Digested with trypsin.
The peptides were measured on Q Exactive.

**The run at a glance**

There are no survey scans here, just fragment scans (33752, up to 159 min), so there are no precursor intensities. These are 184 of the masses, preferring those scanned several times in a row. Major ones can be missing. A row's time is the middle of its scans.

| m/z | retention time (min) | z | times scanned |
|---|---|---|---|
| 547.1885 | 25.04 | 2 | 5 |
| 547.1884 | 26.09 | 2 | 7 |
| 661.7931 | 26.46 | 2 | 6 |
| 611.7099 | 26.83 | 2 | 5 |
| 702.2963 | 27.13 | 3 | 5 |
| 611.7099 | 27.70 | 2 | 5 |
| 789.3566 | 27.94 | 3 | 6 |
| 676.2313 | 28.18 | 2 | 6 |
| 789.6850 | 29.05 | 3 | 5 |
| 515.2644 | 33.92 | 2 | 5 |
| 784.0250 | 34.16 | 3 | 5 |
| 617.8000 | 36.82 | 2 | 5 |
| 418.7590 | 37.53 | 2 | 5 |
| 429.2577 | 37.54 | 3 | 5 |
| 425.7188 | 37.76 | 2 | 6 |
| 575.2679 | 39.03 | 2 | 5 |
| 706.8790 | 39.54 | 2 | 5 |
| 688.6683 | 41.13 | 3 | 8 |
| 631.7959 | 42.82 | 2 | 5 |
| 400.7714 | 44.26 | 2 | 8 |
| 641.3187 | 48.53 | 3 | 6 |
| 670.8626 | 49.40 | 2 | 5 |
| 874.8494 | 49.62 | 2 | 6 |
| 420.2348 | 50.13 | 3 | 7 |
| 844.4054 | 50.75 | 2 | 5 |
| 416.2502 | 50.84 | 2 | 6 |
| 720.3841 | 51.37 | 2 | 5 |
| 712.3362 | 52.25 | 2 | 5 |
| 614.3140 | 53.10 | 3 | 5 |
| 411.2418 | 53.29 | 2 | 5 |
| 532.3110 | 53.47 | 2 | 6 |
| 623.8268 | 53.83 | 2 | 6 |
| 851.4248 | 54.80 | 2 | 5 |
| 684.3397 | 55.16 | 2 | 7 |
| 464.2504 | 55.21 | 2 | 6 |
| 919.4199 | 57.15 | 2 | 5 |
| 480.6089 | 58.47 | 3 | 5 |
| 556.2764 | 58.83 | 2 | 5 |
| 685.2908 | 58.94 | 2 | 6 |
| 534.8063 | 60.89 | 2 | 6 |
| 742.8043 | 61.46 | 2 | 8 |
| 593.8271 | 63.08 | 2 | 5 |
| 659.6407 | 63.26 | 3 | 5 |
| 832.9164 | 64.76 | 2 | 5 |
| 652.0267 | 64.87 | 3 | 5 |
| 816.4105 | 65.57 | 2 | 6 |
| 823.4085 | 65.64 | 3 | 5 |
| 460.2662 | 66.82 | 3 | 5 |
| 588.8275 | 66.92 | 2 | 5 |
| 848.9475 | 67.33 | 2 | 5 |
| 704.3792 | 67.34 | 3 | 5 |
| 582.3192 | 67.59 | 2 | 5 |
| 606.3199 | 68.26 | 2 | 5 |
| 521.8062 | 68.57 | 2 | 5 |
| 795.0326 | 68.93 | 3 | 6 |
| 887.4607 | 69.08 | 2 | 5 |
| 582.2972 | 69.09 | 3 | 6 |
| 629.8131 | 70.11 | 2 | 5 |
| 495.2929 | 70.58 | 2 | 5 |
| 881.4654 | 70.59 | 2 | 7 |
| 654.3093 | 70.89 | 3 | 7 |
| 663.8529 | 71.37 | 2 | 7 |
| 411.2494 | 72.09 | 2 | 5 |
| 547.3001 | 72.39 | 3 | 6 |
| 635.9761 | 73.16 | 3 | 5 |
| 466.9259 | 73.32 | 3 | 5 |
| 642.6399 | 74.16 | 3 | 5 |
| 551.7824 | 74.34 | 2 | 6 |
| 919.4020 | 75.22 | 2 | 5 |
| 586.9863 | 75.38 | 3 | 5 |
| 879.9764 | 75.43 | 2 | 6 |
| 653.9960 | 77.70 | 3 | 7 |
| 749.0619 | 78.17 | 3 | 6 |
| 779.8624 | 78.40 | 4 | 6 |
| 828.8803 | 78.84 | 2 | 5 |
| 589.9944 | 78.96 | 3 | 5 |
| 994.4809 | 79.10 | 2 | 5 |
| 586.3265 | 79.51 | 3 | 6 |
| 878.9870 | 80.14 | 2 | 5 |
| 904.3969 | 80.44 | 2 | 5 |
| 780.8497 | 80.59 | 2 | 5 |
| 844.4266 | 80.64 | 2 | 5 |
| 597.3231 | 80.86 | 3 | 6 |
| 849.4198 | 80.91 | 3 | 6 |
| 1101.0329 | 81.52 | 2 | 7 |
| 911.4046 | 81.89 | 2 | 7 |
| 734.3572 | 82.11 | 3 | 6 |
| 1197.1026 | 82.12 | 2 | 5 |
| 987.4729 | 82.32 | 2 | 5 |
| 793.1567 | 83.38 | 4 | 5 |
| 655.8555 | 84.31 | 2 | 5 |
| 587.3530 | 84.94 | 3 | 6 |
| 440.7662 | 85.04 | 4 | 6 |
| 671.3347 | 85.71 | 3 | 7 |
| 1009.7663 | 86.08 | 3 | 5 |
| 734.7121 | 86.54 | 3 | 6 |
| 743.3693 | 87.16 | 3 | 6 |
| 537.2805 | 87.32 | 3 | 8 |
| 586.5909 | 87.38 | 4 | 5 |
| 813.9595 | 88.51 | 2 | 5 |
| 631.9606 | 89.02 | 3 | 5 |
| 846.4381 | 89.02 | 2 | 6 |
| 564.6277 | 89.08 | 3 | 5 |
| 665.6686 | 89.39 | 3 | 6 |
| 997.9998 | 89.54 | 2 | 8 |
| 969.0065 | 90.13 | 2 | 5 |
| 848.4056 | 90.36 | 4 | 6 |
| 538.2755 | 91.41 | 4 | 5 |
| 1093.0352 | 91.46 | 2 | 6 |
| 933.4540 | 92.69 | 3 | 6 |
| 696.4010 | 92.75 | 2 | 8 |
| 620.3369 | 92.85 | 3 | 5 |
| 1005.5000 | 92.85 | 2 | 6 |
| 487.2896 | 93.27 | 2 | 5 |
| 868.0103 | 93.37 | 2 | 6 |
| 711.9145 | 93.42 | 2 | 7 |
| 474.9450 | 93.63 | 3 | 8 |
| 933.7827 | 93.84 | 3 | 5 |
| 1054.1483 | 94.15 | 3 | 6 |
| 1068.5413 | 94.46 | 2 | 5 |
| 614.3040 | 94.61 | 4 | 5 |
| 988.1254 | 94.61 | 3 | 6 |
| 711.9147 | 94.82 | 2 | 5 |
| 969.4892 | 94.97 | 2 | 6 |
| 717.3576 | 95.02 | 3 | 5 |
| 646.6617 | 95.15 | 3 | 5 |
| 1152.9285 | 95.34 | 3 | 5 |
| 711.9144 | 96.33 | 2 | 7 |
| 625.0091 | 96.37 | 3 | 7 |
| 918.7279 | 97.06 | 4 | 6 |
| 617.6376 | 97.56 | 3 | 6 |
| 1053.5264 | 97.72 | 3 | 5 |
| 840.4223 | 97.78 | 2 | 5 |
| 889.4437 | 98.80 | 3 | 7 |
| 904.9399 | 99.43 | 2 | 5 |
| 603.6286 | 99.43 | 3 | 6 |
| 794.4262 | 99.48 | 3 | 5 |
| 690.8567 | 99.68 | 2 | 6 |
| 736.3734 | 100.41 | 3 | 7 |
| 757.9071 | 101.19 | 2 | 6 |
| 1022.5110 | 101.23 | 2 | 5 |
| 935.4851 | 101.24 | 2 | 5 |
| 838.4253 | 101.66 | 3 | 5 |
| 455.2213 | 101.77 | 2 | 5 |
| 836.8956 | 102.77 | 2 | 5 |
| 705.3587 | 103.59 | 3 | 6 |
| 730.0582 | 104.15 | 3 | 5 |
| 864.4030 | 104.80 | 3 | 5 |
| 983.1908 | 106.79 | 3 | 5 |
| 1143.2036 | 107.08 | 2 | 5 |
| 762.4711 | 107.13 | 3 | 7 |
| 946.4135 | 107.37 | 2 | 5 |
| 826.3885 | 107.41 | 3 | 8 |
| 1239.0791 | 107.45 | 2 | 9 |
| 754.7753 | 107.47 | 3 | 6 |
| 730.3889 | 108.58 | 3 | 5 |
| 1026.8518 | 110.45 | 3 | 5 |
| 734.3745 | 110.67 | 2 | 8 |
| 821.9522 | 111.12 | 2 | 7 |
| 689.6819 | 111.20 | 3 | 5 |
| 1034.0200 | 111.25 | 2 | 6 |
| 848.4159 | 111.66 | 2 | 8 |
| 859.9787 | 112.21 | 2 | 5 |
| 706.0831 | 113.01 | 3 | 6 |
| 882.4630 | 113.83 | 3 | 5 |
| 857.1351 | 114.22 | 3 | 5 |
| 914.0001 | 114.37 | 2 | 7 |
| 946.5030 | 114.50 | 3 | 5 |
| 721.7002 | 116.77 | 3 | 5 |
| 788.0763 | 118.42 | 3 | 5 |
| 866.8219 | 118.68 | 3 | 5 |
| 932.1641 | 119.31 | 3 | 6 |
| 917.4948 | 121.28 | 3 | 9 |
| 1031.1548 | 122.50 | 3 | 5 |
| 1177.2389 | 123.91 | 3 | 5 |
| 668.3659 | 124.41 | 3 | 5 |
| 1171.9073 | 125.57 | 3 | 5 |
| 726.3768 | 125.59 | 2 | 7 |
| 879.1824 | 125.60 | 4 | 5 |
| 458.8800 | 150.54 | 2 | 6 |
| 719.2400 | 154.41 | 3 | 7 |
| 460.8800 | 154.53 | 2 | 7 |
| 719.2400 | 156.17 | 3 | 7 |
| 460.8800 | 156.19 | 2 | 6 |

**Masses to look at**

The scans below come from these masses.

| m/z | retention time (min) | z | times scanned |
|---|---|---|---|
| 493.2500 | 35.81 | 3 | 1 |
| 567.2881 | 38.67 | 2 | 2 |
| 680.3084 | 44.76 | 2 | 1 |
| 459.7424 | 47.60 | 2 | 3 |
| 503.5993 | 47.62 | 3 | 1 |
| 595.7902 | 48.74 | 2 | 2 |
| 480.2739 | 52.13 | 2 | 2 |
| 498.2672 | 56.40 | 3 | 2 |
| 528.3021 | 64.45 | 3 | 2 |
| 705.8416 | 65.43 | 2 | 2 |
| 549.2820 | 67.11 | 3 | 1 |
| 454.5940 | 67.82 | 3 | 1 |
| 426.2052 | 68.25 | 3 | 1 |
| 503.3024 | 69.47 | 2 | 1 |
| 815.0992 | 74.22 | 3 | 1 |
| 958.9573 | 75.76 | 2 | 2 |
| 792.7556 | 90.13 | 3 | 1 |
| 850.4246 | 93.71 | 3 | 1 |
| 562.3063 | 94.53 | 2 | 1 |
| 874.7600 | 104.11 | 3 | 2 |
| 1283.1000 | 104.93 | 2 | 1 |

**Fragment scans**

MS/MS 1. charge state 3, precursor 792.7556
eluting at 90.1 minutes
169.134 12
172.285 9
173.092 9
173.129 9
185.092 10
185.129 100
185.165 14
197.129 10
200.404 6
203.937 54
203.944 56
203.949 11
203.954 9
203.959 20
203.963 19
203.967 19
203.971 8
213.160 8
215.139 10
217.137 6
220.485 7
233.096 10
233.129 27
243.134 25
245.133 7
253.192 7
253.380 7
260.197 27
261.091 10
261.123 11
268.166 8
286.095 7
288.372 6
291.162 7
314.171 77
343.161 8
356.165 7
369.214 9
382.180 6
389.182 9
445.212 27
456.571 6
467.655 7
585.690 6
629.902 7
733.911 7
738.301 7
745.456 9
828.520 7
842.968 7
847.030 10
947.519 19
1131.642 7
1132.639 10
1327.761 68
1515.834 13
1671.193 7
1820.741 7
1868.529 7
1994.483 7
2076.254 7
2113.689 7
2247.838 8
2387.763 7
Candidate sequences:
1. ALEMLTAMSTPVALSDRESLLK (highly likely, 90%)
Annotated peaks: 185.129 (b2), 260.197 (y2), 268.166 (internal PVA), 314.171 (b3), 369.214 (internal TPVA), 445.212 (b4), 745.456 (y6), 947.519 (y8), 1131.642 (y10), 1327.761 (y12), 1515.834 (y14)

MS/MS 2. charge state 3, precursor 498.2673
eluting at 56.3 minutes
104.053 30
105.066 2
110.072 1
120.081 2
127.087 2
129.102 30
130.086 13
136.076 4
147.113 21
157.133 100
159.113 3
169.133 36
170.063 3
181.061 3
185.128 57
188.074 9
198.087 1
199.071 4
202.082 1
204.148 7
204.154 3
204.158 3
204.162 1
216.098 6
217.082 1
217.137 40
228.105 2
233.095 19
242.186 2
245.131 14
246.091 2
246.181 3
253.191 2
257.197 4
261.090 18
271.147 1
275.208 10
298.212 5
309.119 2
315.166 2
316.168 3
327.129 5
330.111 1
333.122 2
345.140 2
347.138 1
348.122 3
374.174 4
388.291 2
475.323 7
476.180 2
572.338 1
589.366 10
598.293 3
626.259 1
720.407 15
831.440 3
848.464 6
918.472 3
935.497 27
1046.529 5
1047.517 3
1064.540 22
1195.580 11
Candidate sequences:
1. LAIMESQMNSLKK (almost certain, 99%)
Annotated peaks: 104.053 (imm. M), 129.102 (y1-H2O), 130.086 (y1-NH3), 147.113 (y1), 157.133 (a2), 185.128 (b2), 198.087 (internal SQ-H2O), 199.071 (internal ES-H2O), 202.082 (internal NS), 216.098 (internal SQ), 217.082 (internal ES), 217.137 (internal IM-CO), 233.095 (internal ME-CO), 242.186 (internal LK), 245.131 (internal IM), 246.091 (internal MN), 257.197 (y2-H2O), 261.090 (internal ME), 275.208 (y2), 298.212 (b3), 315.166 (internal NSL), 316.168 (internal AIM), 327.129 (internal ESQ-H2O), 330.111 (internal MES-H2O), 333.122 (internal MNS), 345.140 (internal ESQ), 347.138 (internal SQM), 348.122 (internal MES), 374.174 (internal IME), 388.291 (y3), 475.323 (y4), 476.180 (internal MESQ), 572.338 (y5-NH3), 589.366 (y5), 598.293 (y10²⁺), 720.407 (y6), 831.440 (y7-NH3), 848.464 (y7), 918.472 (y8-NH3), 935.497 (y8), 1046.529 (y9-H2O), 1047.517 (y9-NH3), 1064.540 (y9), 1195.580 (y10)

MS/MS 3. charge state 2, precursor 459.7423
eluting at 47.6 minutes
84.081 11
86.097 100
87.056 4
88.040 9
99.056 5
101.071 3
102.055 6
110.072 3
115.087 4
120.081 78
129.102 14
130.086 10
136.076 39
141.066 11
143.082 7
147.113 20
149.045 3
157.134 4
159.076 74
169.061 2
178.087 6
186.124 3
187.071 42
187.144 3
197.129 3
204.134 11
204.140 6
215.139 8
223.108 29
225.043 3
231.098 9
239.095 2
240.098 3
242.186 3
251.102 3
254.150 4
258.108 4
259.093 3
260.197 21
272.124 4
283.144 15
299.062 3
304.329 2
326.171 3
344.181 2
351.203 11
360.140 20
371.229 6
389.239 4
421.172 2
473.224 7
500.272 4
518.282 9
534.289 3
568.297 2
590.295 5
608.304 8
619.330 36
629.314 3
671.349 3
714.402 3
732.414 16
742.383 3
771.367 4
Candidate sequences:
1. DALTEEIK (almost certain, 99%)
Annotated peaks: 84.081 (imm. K-NH3), 86.097 (imm. L/I), 88.040 (a1), 102.055 (imm. E), 129.102 (y1-H2O), 130.086 (y1-NH3), 147.113 (y1), 159.076 (a2), 169.061 (b2-H2O), 187.071 (b2), 187.144 (internal LT-CO), 197.129 (internal LT-H2O), 215.139 (internal LT), 231.098 (internal TE), 242.186 (y2-H2O), 259.093 (internal EE), 260.197 (y2), 326.171 (internal LTE-H2O), 344.181 (internal LTE), 360.140 (internal TEE), 371.229 (y3-H2O), 389.239 (y3), 473.224 (internal LTEE), 500.272 (y4-H2O), 518.282 (y4), 619.330 (y5), 714.402 (y6-H2O), 732.414 (y6)

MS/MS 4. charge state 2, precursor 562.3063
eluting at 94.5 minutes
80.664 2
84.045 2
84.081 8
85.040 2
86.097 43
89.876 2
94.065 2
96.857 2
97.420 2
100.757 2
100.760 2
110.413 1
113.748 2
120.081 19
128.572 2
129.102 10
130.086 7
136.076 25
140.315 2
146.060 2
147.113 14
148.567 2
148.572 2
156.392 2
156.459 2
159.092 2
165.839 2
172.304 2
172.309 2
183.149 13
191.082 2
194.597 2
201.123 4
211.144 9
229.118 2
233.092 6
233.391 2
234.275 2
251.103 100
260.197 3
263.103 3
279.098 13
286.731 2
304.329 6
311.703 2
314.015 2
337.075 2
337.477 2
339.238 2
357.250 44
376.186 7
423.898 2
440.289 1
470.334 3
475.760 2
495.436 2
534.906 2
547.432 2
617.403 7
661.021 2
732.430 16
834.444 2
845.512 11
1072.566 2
Candidate sequences:
1. DYLDFLPIK (almost certain, 99%)
Annotated peaks: 84.081 (imm. K-NH3), 86.097 (imm. L/I), 120.081 (imm. F), 129.102 (y1-H2O), 130.086 (y1-NH3), 136.076 (imm. Y), 147.113 (y1), 183.149 (internal LP-CO), 201.123 (internal LD-CO), 211.144 (internal LP), 229.118 (internal LD), 251.103 (a2), 260.197 (y2), 263.103 (internal DF), 279.098 (b2), 339.238 (y3-H2O), 357.250 (y3), 376.186 (internal LDF), 470.334 (y4), 617.403 (y5), 732.430 (y6), 845.512 (y7)

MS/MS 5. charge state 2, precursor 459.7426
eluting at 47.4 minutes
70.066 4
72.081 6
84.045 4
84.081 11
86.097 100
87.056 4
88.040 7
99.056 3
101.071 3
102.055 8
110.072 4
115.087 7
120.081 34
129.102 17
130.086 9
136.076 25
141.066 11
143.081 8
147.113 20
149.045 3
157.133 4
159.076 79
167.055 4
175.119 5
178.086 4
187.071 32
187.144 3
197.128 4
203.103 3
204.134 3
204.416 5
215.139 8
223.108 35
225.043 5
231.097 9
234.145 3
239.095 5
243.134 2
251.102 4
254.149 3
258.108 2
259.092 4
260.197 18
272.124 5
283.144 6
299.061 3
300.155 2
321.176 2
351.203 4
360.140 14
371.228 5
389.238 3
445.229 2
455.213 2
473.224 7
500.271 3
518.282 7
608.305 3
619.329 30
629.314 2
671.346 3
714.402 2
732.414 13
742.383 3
Same precursor as scan 3 and at about the same time. The peaks in common include that scan's b2, y1, y2, y3, y4, y5 and y6.
Candidate sequences:
1. DALTEEIK (almost certain, 99%)
Annotated peaks: 84.045 (imm. E-H2O), 84.081 (imm. K-NH3), 86.097 (imm. L/I), 88.040 (a1), 102.055 (imm. E), 129.102 (y1-H2O), 130.086 (y1-NH3), 147.113 (y1), 159.076 (a2), 187.071 (b2), 187.144 (internal LT-CO), 197.128 (internal LT-H2O), 203.103 (internal TE-CO), 215.139 (internal LT), 231.097 (internal TE), 243.134 (internal EI), 259.092 (internal EE), 260.197 (y2), 300.155 (b3), 360.140 (internal TEE), 371.228 (y3-H2O), 389.238 (y3), 473.224 (internal LTEE), 500.271 (y4-H2O), 518.282 (y4), 619.329 (y5), 714.402 (y6-H2O), 732.414 (y6)

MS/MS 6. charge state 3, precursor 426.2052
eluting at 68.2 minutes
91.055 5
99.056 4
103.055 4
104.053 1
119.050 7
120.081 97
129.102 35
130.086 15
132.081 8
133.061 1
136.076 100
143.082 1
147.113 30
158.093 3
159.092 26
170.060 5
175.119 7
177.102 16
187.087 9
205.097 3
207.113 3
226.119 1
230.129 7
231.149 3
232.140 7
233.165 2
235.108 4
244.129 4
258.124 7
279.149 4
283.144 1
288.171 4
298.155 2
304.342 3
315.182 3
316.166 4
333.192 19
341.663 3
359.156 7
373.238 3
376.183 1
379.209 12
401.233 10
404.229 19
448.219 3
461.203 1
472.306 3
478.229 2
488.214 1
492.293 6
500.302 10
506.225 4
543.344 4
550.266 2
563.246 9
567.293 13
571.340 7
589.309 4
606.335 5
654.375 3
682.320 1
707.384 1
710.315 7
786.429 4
Candidate sequences:
1. GFKDDFYAWK (almost certain, 99%)
Annotated peaks: 120.081 (imm. F), 129.102 (y1-H2O), 130.086 (y1-NH3), 136.076 (imm. Y), 147.113 (y1), 158.093 (b3-H2O²⁺), 159.092 (imm. W), 177.102 (a2), 187.087 (b2-H2O), 205.097 (b2), 207.113 (internal YA-CO), 230.129 (internal AW-CO), 235.108 (internal YA), 244.129 (internal KD), 258.124 (internal AW), 315.182 (b3-H2O), 316.166 (b3-NH3), 333.192 (b3), 359.156 (internal KDD), 404.229 (y3), 448.219 (b4), 506.225 (internal FKDD), 550.266 (y4-NH3), 563.246 (b5), 567.293 (y4), 682.320 (a6), 710.315 (b6)
Another precursor seems to contribute: RMLVATNLFGR/3 at m/z 426.58, with 175.119 (y1), 232.140 (y2), 379.209 (y3), 401.233 (b3), 492.293 (y4), 500.302 (b4), 571.340 (b5), 606.335 (y5), 707.384 (y6), 786.429 (b7)

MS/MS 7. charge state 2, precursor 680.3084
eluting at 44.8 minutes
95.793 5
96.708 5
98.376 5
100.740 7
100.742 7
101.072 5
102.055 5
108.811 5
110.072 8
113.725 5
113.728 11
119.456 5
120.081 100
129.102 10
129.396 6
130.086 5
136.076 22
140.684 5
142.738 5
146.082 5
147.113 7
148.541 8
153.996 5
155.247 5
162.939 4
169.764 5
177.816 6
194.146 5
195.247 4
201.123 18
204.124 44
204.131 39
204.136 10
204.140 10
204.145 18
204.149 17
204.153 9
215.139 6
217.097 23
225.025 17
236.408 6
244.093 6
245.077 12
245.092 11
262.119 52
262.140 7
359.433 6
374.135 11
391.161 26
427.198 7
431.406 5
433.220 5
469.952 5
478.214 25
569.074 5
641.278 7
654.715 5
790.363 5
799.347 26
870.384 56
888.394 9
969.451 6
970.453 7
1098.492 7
Candidate sequences:
1. FNEVASAYSEDK (almost certain, 99%)
Annotated peaks: 102.055 (imm. E), 120.081 (imm. F), 129.102 (y1-H2O), 130.086 (y1-NH3), 136.076 (imm. Y), 147.113 (y1), 244.093 (internal NE), 245.077 (internal ED), 245.092 (b2-NH3), 262.119 (b2), 262.140 (y2), 374.135 (b3-NH3), 391.161 (b3), 478.214 (y4), 641.278 (y5), 799.347 (y7), 870.384 (y8), 969.451 (y9), 970.453 (y9 13C)

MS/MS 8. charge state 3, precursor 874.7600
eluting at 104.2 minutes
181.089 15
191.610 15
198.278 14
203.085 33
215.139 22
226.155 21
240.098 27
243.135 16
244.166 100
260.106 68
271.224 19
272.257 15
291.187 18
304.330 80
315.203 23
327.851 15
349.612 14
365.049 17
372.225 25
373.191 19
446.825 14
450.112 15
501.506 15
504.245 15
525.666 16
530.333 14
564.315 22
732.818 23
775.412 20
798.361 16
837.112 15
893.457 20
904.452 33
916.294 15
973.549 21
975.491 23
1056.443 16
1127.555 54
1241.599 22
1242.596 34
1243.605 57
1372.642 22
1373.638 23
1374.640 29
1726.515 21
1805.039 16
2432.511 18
Candidate sequences:
1. ELAAQMAAEFLNEDLAEQQFGAPK via the M+1 peak (highly likely, 90%)
Annotated peaks: 215.139 (a2), 226.155 (y2-H2O), 243.135 (b2), 244.166 (y2), 315.203 (y3), 372.225 (y4), 373.191 (internal FGAP), 504.245 (internal EFLN), 775.412 (y7), 904.452 (y8), 975.491 (y9)

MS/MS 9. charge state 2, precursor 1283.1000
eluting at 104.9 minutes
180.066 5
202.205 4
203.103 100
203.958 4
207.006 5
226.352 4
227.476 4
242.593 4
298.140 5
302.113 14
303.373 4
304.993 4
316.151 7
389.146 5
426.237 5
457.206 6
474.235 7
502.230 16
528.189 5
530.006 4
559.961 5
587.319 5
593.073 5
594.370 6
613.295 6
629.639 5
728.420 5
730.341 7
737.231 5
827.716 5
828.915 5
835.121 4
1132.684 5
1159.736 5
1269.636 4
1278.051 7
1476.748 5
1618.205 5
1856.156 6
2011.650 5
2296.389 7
Candidate sequences: unidentified

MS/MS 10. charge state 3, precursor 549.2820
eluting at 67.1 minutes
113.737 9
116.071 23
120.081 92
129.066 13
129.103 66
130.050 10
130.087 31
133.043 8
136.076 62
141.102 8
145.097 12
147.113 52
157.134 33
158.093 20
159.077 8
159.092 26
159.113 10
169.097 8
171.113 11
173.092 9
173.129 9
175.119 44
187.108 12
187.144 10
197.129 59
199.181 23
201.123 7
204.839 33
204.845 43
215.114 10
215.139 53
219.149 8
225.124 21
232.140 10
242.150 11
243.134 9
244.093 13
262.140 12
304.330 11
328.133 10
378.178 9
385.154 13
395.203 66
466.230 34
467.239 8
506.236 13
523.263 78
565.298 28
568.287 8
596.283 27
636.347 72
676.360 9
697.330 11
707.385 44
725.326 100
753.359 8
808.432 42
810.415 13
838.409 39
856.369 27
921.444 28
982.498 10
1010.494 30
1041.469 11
Candidate sequences:
1. RFYEELTAIQYGR (almost certain, 99%)
Annotated peaks: 120.081 (imm. F), 136.076 (imm. Y), 145.097 (internal TA-CO), 158.093 (y1-NH3), 173.092 (internal TA), 175.119 (y1), 187.144 (internal LT-CO), 197.129 (internal LT-H2O), 215.114 (y2-NH3), 215.139 (internal LT), 225.124 (internal EL-H2O), 232.140 (y2), 242.150 (internal IQ), 243.134 (internal EL), 378.178 (y3-NH3), 395.203 (y3), 467.239 (b3), 506.236 (y4-NH3), 523.263 (y4), 568.287 (a4), 596.283 (b4), 636.347 (y5), 697.330 (a5), 707.385 (y6), 725.326 (b5), 808.432 (y7), 810.415 (a6), 838.409 (b6), 921.444 (b7-H2O), 982.498 (a8), 1010.494 (b8)

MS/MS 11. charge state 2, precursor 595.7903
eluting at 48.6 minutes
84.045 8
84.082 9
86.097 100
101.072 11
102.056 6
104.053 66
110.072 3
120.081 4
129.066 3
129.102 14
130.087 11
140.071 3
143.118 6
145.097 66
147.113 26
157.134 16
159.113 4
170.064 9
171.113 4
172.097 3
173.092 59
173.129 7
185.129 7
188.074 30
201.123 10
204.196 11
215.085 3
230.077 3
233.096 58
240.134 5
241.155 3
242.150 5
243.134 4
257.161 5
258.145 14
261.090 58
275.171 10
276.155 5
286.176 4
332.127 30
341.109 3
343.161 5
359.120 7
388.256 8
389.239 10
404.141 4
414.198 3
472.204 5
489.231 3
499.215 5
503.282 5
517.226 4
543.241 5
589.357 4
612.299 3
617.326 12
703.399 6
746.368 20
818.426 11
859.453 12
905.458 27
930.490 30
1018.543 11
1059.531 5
Candidate sequences:
1. MEALENDLQK (almost certain, 99%)
Annotated peaks: 84.045 (imm. E-H2O), 84.082 (imm. K-NH3), 86.097 (imm. L/I), 101.072 (imm. Q), 102.056 (imm. E), 104.053 (imm. M), 129.102 (y1-H2O), 130.087 (y1-NH3), 147.113 (y1), 157.134 (internal AL-CO), 185.129 (internal AL), 230.077 (internal ND), 233.096 (a2), 242.150 (internal LQ), 243.134 (internal LE), 257.161 (y2-H2O), 258.145 (y2-NH3), 261.090 (b2), 275.171 (y2), 332.127 (b3), 341.109 (internal END-H2O), 343.161 (internal NDL), 359.120 (internal END), 388.256 (y3), 472.204 (internal LEND), 503.282 (y4), 617.326 (y5), 746.368 (y6), 859.453 (y7), 930.490 (y8), 1059.531 (y9)

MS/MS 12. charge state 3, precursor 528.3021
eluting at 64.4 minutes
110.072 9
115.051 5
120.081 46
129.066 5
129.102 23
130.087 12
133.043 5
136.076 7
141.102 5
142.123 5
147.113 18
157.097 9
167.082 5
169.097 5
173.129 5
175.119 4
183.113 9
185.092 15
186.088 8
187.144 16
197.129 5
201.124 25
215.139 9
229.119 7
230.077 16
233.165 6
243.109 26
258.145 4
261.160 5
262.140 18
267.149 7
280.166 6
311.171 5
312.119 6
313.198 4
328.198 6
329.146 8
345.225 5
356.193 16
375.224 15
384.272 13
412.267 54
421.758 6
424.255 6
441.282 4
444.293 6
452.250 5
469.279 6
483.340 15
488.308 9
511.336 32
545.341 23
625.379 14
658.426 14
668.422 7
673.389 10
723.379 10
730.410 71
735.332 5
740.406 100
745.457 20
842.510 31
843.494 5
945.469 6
Candidate sequences:
1. RVGVVNDLGGQLLDK (almost certain, 99%)
Annotated peaks: 115.051 (internal GG), 120.081 (b2-NH3²⁺), 129.102 (y1-H2O), 130.087 (y1-NH3), 147.113 (y1), 157.097 (internal VG), 186.088 (internal GQ), 201.124 (internal DL-CO), 229.119 (internal DL), 230.077 (internal ND), 243.109 (internal GGQ), 262.140 (y2), 313.198 (b3), 329.146 (internal VND), 356.193 (internal LGGQ), 375.224 (y3), 384.272 (a4), 412.267 (b4), 483.340 (a5), 488.308 (y4), 511.336 (b5), 625.379 (b6), 673.389 (y6), 723.379 (b7-NH3), 730.410 (y7), 740.406 (b7), 843.494 (y8)
Another precursor seems to contribute: LTPSITVLGR/2 at m/z 528.82, with 175.119 (y1), 215.139 (b2), 345.225 (y3), 444.293 (y4), 545.341 (y5), 658.426 (y6), 745.457 (y7), 842.510 (y8)

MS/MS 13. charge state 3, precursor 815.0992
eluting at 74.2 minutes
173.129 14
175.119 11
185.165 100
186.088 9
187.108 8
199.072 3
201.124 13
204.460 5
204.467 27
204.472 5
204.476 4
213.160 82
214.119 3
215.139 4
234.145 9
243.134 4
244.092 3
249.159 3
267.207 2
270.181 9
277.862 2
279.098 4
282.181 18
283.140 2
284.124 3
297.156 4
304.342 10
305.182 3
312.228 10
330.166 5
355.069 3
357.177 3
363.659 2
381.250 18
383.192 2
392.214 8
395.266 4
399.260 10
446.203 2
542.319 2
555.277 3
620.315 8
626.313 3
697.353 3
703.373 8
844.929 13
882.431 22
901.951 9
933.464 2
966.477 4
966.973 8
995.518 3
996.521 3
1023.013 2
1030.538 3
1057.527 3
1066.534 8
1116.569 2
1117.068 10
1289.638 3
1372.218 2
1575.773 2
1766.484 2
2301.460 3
Candidate sequences:
1. VIVSIENPADVC(cam)VISARPYGQR (highly likely, 90%)
Annotated peaks: 173.129 (internal SI-CO), 175.119 (y1), 185.165 (a2), 186.088 (internal GQ), 187.108 (internal VS), 201.124 (internal SI), 213.160 (b2), 215.139 (internal IE-CO), 243.134 (internal IE), 244.092 (internal EN), 283.140 (internal NPA), 284.124 (internal PAD), 312.228 (b3), 330.166 (internal SIE), 357.177 (internal IEN), 381.250 (b4-H2O), 383.192 (internal PADV), 399.260 (b4), 446.203 (internal PYGQ), 620.315 (y5), 703.373 (y12²⁺), 844.929 (y15²⁺), 901.951 (y16²⁺), 966.477 (y17²⁺), 966.973 (y17²⁺ 13C), 1023.013 (y18²⁺), 1030.538 (y9-NH3), 1057.527 (y19-H2O²⁺), 1066.534 (y19²⁺), 1289.638 (y11-NH3)

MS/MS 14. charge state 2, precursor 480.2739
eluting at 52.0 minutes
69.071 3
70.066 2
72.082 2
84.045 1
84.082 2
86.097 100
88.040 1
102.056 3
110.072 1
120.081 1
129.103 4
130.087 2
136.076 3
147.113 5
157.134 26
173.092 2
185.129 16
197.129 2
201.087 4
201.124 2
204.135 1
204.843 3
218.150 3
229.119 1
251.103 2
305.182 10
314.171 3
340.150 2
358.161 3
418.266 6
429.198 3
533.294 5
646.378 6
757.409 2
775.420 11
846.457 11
Candidate sequences:
1. IAELDISAK (almost certain, 99%)
Annotated peaks: 84.045 (imm. E-H2O), 84.082 (imm. K-NH3), 86.097 (imm. L/I), 88.040 (imm. D), 102.056 (imm. E), 129.103 (y1-H2O), 130.087 (y1-NH3), 147.113 (y1), 157.134 (a2), 173.092 (internal AE-CO), 185.129 (b2), 201.087 (internal AE), 201.124 (y2-NH3), 218.150 (y2), 229.119 (internal LD), 305.182 (y3), 314.171 (b3), 340.150 (internal ELD-H2O), 358.161 (internal ELD), 418.266 (y4), 429.198 (internal AELD), 533.294 (y5), 646.378 (y6), 757.409 (y7-H2O), 775.420 (y7), 846.457 (y8)

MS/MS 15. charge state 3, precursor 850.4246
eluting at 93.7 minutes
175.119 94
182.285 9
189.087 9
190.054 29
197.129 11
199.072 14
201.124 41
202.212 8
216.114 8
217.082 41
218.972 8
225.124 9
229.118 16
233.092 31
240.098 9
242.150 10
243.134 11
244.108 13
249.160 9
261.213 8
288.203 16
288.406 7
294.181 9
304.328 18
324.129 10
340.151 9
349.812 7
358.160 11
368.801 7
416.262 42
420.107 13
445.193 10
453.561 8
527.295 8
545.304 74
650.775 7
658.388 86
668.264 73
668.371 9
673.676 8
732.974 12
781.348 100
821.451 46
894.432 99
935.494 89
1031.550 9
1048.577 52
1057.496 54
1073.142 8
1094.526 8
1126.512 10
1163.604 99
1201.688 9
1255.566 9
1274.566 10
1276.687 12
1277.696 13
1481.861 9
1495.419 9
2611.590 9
Candidate sequences:
1. ADHTDQILYSEIDLNYLEQIR (almost certain, 99%)
Annotated peaks: 175.119 (y1), 189.087 (internal TD-CO), 199.072 (internal TD-H2O), 201.124 (internal ID-CO), 217.082 (internal TD), 225.124 (internal EI-H2O), 229.118 (internal ID), 242.150 (internal QI), 243.134 (internal EI), 288.203 (y2), 324.129 (b3), 340.151 (internal EID-H2O), 358.160 (internal EID), 416.262 (y3), 445.193 (internal SEID), 527.295 (y4-H2O), 545.304 (y4), 658.388 (y5), 668.264 (b6), 781.348 (b7), 821.451 (y6), 894.432 (b8), 935.494 (y7), 1031.550 (y8-NH3), 1048.577 (y8), 1057.496 (b9), 1126.512 (b10-H2O), 1163.604 (y9), 1255.566 (b11-H2O), 1276.687 (y10), 1277.696 (y10 13C)

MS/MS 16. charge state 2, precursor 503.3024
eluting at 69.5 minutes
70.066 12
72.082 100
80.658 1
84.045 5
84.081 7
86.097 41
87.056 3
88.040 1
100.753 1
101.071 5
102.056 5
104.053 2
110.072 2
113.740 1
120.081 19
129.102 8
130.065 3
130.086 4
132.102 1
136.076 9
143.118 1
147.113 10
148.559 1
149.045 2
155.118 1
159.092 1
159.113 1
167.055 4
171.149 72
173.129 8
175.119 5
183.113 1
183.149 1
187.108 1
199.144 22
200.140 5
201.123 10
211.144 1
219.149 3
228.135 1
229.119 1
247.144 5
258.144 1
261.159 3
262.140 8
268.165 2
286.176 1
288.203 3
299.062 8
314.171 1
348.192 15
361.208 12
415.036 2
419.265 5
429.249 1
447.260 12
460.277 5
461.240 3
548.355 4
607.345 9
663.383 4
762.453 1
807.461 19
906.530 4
Candidate sequences:
1. VVSIFVVDK (almost certain, 99%)
Annotated peaks: 72.082 (imm. V), 84.081 (imm. K-NH3), 86.097 (imm. L/I), 88.040 (imm. D), 120.081 (imm. F), 129.102 (y1-H2O), 130.086 (y1-NH3), 147.113 (y1), 159.113 (internal VS-CO), 171.149 (a2), 173.129 (internal SI-CO), 183.113 (internal SI-H2O), 187.108 (internal VS), 199.144 (b2), 201.123 (internal SI), 219.149 (internal FV-CO), 247.144 (internal FV), 261.159 (internal IF), 262.140 (y2), 268.165 (b3-H2O), 286.176 (b3), 314.171 (internal VVD), 348.192 (internal SIF), 361.208 (y3), 447.260 (internal VSIF), 460.277 (y4), 461.240 (internal FVVD), 607.345 (y5), 807.461 (y7), 906.530 (y8)

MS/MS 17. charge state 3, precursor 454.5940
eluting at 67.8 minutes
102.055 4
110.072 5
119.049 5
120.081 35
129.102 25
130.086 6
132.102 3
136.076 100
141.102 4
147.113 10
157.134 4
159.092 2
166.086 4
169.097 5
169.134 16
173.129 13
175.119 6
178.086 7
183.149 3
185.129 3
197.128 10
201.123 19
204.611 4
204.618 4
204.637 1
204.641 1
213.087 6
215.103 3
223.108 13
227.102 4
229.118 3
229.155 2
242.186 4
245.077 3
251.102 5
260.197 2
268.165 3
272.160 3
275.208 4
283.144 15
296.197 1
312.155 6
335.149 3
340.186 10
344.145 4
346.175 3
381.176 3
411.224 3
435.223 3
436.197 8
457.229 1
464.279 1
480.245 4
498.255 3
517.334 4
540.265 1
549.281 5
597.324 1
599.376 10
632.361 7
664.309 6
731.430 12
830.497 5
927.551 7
Candidate sequences:
1. YSLAPVVDELKK (almost certain, 99%)
Annotated peaks: 102.055 (imm. E), 129.102 (y1-H2O), 130.086 (y1-NH3), 136.076 (imm. Y), 147.113 (y1), 223.108 (a2), 251.102 (b2), 268.165 (internal APV), 272.160 (internal SLA), 275.208 (y2), 296.197 (internal PVV), 344.145 (internal VDE), 346.175 (b3-H2O), 411.224 (internal PVVD), 435.223 (b4), 457.229 (internal VDEL), 464.279 (y8²⁺), 517.334 (y4), 540.265 (internal PVVDE), 632.361 (y5), 731.430 (y6), 830.497 (y7), 927.551 (y8)

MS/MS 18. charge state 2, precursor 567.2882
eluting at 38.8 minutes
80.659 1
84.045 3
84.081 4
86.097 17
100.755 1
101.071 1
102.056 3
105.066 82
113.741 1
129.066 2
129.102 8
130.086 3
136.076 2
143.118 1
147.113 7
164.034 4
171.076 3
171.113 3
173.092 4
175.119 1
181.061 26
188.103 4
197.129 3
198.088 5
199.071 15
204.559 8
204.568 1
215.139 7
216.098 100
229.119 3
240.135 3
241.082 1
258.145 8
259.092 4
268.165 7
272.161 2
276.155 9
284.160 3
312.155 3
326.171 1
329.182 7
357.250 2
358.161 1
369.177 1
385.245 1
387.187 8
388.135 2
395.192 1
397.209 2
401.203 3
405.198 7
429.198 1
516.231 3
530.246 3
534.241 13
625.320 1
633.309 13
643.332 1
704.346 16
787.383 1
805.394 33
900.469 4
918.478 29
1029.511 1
Candidate sequences:
1. SQLTAVEEEK (almost certain, 99%)
Annotated peaks: 84.045 (imm. E-H2O), 84.081 (imm. K-NH3), 86.097 (imm. L/I), 101.071 (imm. Q), 102.056 (imm. E), 129.102 (y1-H2O), 130.086 (y1-NH3), 143.118 (internal AV-CO), 147.113 (y1), 171.113 (internal AV), 173.092 (internal TA), 188.103 (a2), 197.129 (internal LT-H2O), 198.088 (b2-H2O), 199.071 (b2-NH3), 215.139 (internal LT), 216.098 (b2), 229.119 (internal VE), 241.082 (internal EE-H2O), 258.145 (y2-H2O), 259.092 (internal EE), 272.161 (internal TAV), 276.155 (y2), 312.155 (b3-NH3), 329.182 (b3), 358.161 (internal VEE), 385.245 (internal LTAV), 387.187 (y3-H2O), 388.135 (internal EEE), 401.203 (internal TAVE), 405.198 (y3), 429.198 (internal AVEE), 516.231 (y4-H2O), 534.241 (y4), 633.309 (y5), 704.346 (y6), 787.383 (y7-H2O), 805.394 (y7), 900.469 (y8-H2O), 918.478 (y8), 1029.511 (y9-NH3)

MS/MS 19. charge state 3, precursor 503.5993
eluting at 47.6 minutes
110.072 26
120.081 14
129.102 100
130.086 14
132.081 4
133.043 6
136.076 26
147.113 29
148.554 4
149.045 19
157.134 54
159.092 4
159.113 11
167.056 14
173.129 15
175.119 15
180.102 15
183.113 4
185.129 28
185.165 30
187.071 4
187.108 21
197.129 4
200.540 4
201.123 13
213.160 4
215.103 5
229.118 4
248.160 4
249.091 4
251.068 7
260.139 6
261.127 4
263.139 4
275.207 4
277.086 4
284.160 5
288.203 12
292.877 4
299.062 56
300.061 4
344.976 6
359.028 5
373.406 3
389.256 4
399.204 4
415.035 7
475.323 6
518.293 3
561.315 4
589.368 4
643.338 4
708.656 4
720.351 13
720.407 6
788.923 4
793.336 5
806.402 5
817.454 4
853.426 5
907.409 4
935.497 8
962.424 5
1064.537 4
Compared with scan 2, the neutral mass is about 16.00 Da heavier. Shared peaks include scan 2's b2, y1, y2, y4, y5, y6, y8 and y9.
Candidate sequences:
1. LAIM(ox)ESQMNSLKK (almost certain, 99%)
Annotated peaks: 129.102 (y1-H2O), 130.086 (y1-NH3), 147.113 (y1), 157.134 (a2), 185.129 (b2), 275.207 (y2), 475.323 (y4), 589.368 (y5), 720.407 (y6), 935.497 (y8), 1064.537 (y9)

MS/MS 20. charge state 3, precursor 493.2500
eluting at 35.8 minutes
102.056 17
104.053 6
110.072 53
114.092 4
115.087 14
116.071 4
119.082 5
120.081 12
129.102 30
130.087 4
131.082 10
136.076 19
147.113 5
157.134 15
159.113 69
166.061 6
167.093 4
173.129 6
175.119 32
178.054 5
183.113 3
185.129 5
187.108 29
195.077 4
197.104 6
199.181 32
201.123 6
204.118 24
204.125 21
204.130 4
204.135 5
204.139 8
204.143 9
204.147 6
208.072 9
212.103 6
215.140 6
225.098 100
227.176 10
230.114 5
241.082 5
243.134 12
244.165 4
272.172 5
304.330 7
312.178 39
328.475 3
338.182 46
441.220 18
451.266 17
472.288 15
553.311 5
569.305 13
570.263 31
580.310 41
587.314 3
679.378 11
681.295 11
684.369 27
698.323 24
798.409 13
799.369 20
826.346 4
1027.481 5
Candidate sequences:
1. SHILEVTQEEHR (almost certain, 99%)
Annotated peaks: 102.056 (imm. E), 110.072 (imm. H), 173.129 (internal VT-CO), 175.119 (y1), 183.113 (internal VT-H2O), 197.104 (a2), 199.181 (internal IL-CO), 201.123 (internal VT), 212.103 (internal TQ-H2O), 215.140 (internal LE-CO), 225.098 (b2), 227.176 (internal IL), 230.114 (internal TQ), 243.134 (internal LE), 312.178 (y2), 338.182 (b3), 441.220 (y3), 451.266 (b4), 570.263 (y4), 580.310 (b5), 679.378 (b6), 681.295 (y5-NH3), 698.323 (y5), 799.369 (y6), 1027.481 (y8)

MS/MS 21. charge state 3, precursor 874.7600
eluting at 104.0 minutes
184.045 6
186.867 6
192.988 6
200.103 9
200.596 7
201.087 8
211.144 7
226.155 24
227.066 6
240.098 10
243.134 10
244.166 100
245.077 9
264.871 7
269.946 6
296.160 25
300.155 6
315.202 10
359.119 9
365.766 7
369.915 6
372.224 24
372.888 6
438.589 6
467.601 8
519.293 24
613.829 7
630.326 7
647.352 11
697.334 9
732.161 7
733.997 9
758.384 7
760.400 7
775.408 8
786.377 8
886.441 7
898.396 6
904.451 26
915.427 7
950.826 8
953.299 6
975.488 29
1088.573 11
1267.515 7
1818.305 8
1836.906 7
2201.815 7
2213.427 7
Candidate sequences:
1. ELAAQMAAEFLNEDLAEQQFGAPK via the M+1 peak (almost certain, 99%)
Annotated peaks: 200.103 (internal AQ), 201.087 (internal AE), 226.155 (y2-H2O), 227.066 (internal ED-H2O), 243.134 (b2), 244.166 (y2), 245.077 (internal ED), 296.160 (b3-H2O), 300.155 (internal DLA), 315.202 (y3), 359.119 (internal NED), 372.224 (y4), 519.293 (y5), 630.326 (y6-NH3), 647.352 (y6), 697.334 (b7-H2O), 758.384 (y7-NH3), 775.408 (y7), 786.377 (b8), 886.441 (y8-H2O), 898.396 (b9-NH3), 904.451 (y8), 915.427 (b9), 975.488 (y9), 1088.573 (y10)

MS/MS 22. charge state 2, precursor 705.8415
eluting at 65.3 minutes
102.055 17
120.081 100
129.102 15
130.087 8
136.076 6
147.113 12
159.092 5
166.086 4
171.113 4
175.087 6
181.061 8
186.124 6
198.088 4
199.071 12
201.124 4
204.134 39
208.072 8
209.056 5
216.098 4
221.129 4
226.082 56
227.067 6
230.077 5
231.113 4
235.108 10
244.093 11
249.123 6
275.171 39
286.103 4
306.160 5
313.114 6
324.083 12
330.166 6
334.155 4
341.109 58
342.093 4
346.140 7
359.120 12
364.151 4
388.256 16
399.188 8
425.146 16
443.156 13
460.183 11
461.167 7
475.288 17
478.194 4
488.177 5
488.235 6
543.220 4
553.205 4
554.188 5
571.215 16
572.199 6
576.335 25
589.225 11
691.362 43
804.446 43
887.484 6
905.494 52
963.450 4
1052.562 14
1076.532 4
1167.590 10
Candidate sequences:
1. ENDFTLDTSLAGK (almost certain, 99%)
Annotated peaks: 102.055 (a1), 120.081 (imm. F), 129.102 (y1-H2O), 130.087 (y1-NH3), 147.113 (y1), 186.124 (y2-H2O), 201.124 (internal SL), 204.134 (y2), 216.098 (a2), 221.129 (internal FT-CO), 226.082 (b2-H2O), 227.067 (b2-NH3), 230.077 (internal ND), 231.113 (internal FT-H2O), 244.093 (b2), 249.123 (internal FT), 275.171 (y3), 330.166 (internal TLD), 341.109 (b3-H2O), 342.093 (b3-NH3), 346.140 (internal DFT-H2O), 359.120 (b3), 364.151 (internal DFT), 388.256 (y4), 475.288 (y5), 478.194 (internal NDFT), 488.177 (b4-H2O), 576.335 (y6), 589.225 (b5-H2O), 691.362 (y7), 804.446 (y8), 887.484 (y9-H2O), 905.494 (y9), 1052.562 (y10), 1167.590 (y11)

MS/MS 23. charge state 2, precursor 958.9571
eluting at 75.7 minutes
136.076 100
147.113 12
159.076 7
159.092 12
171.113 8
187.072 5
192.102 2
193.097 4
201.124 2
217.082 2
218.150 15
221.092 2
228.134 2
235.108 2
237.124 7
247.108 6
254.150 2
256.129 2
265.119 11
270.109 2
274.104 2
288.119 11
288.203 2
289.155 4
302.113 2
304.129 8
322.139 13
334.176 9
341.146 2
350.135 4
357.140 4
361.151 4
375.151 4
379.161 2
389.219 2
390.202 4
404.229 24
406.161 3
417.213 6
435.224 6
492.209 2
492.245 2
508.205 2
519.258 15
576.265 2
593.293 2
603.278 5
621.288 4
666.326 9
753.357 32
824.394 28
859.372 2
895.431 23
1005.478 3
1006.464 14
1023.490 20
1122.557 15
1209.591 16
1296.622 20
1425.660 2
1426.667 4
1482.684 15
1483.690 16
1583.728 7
Candidate sequences:
1. LGYTGESSVQAASFDWAK (almost certain, 99%)
Annotated peaks: 136.076 (imm. Y), 147.113 (y1), 159.076 (internal TG), 159.092 (imm. W), 171.113 (b2), 187.072 (internal GE), 193.097 (internal GY-CO), 201.124 (y2-NH3), 217.082 (internal ES), 218.150 (y2), 221.092 (internal GY), 228.134 (internal VQ), 235.108 (internal SF), 237.124 (internal YT-CO), 247.108 (internal YT-H2O), 265.119 (internal YT), 270.109 (internal TGE-H2O), 274.104 (internal GES), 288.119 (internal TGE), 302.113 (internal DW), 304.129 (internal GYT-H2O), 322.139 (internal GYT), 334.176 (b3), 350.135 (internal SFD), 375.151 (internal TGES), 379.161 (internal GYTG), 404.229 (y3), 417.213 (b4-H2O), 435.224 (b4), 492.245 (b5), 519.258 (y4), 593.293 (a6), 603.278 (b6-H2O), 621.288 (b6), 666.326 (y5), 753.357 (y6), 824.394 (y7), 895.431 (y8), 1005.478 (y9-H2O), 1006.464 (y9-NH3), 1023.490 (y9), 1122.557 (y10), 1209.591 (y11), 1296.622 (y12), 1425.660 (y13), 1482.684 (y14), 1483.690 (y14 13C), 1583.728 (y15)

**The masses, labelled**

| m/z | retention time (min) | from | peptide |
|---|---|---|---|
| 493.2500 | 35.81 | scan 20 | SHILEVTQEEHR |
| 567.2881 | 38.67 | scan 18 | SQLTAVEEEK |
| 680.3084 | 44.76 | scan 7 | FNEVASAYSEDK |
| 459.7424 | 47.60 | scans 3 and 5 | DALTEEIK |
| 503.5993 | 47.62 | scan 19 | LAIM(ox)ESQMNSLKK |
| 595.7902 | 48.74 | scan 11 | MEALENDLQK |
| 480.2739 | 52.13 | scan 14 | IAELDISAK |
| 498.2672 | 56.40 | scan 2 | LAIMESQMNSLKK |
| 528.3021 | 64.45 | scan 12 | RVGVVNDLGGQLLDK |
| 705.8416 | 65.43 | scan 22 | ENDFTLDTSLAGK |
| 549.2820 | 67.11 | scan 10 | RFYEELTAIQYGR |
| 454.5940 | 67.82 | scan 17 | YSLAPVVDELKK |
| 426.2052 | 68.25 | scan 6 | GFKDDFYAWK |
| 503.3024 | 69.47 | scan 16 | VVSIFVVDK |
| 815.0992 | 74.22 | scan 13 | VIVSIENPADVC(cam)VISARPYGQR |
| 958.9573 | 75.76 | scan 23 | LGYTGESSVQAASFDWAK |
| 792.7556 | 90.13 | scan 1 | ALEMLTAMSTPVALSDRESLLK |
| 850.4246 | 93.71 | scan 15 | ADHTDQILYSEIDLNYLEQIR |
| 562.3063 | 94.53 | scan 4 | DYLDFLPIK |
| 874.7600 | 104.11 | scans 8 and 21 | ELAAQMAAEFLNEDLAEQQFGAPK via the M+1 peak |
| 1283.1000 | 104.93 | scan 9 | unknown |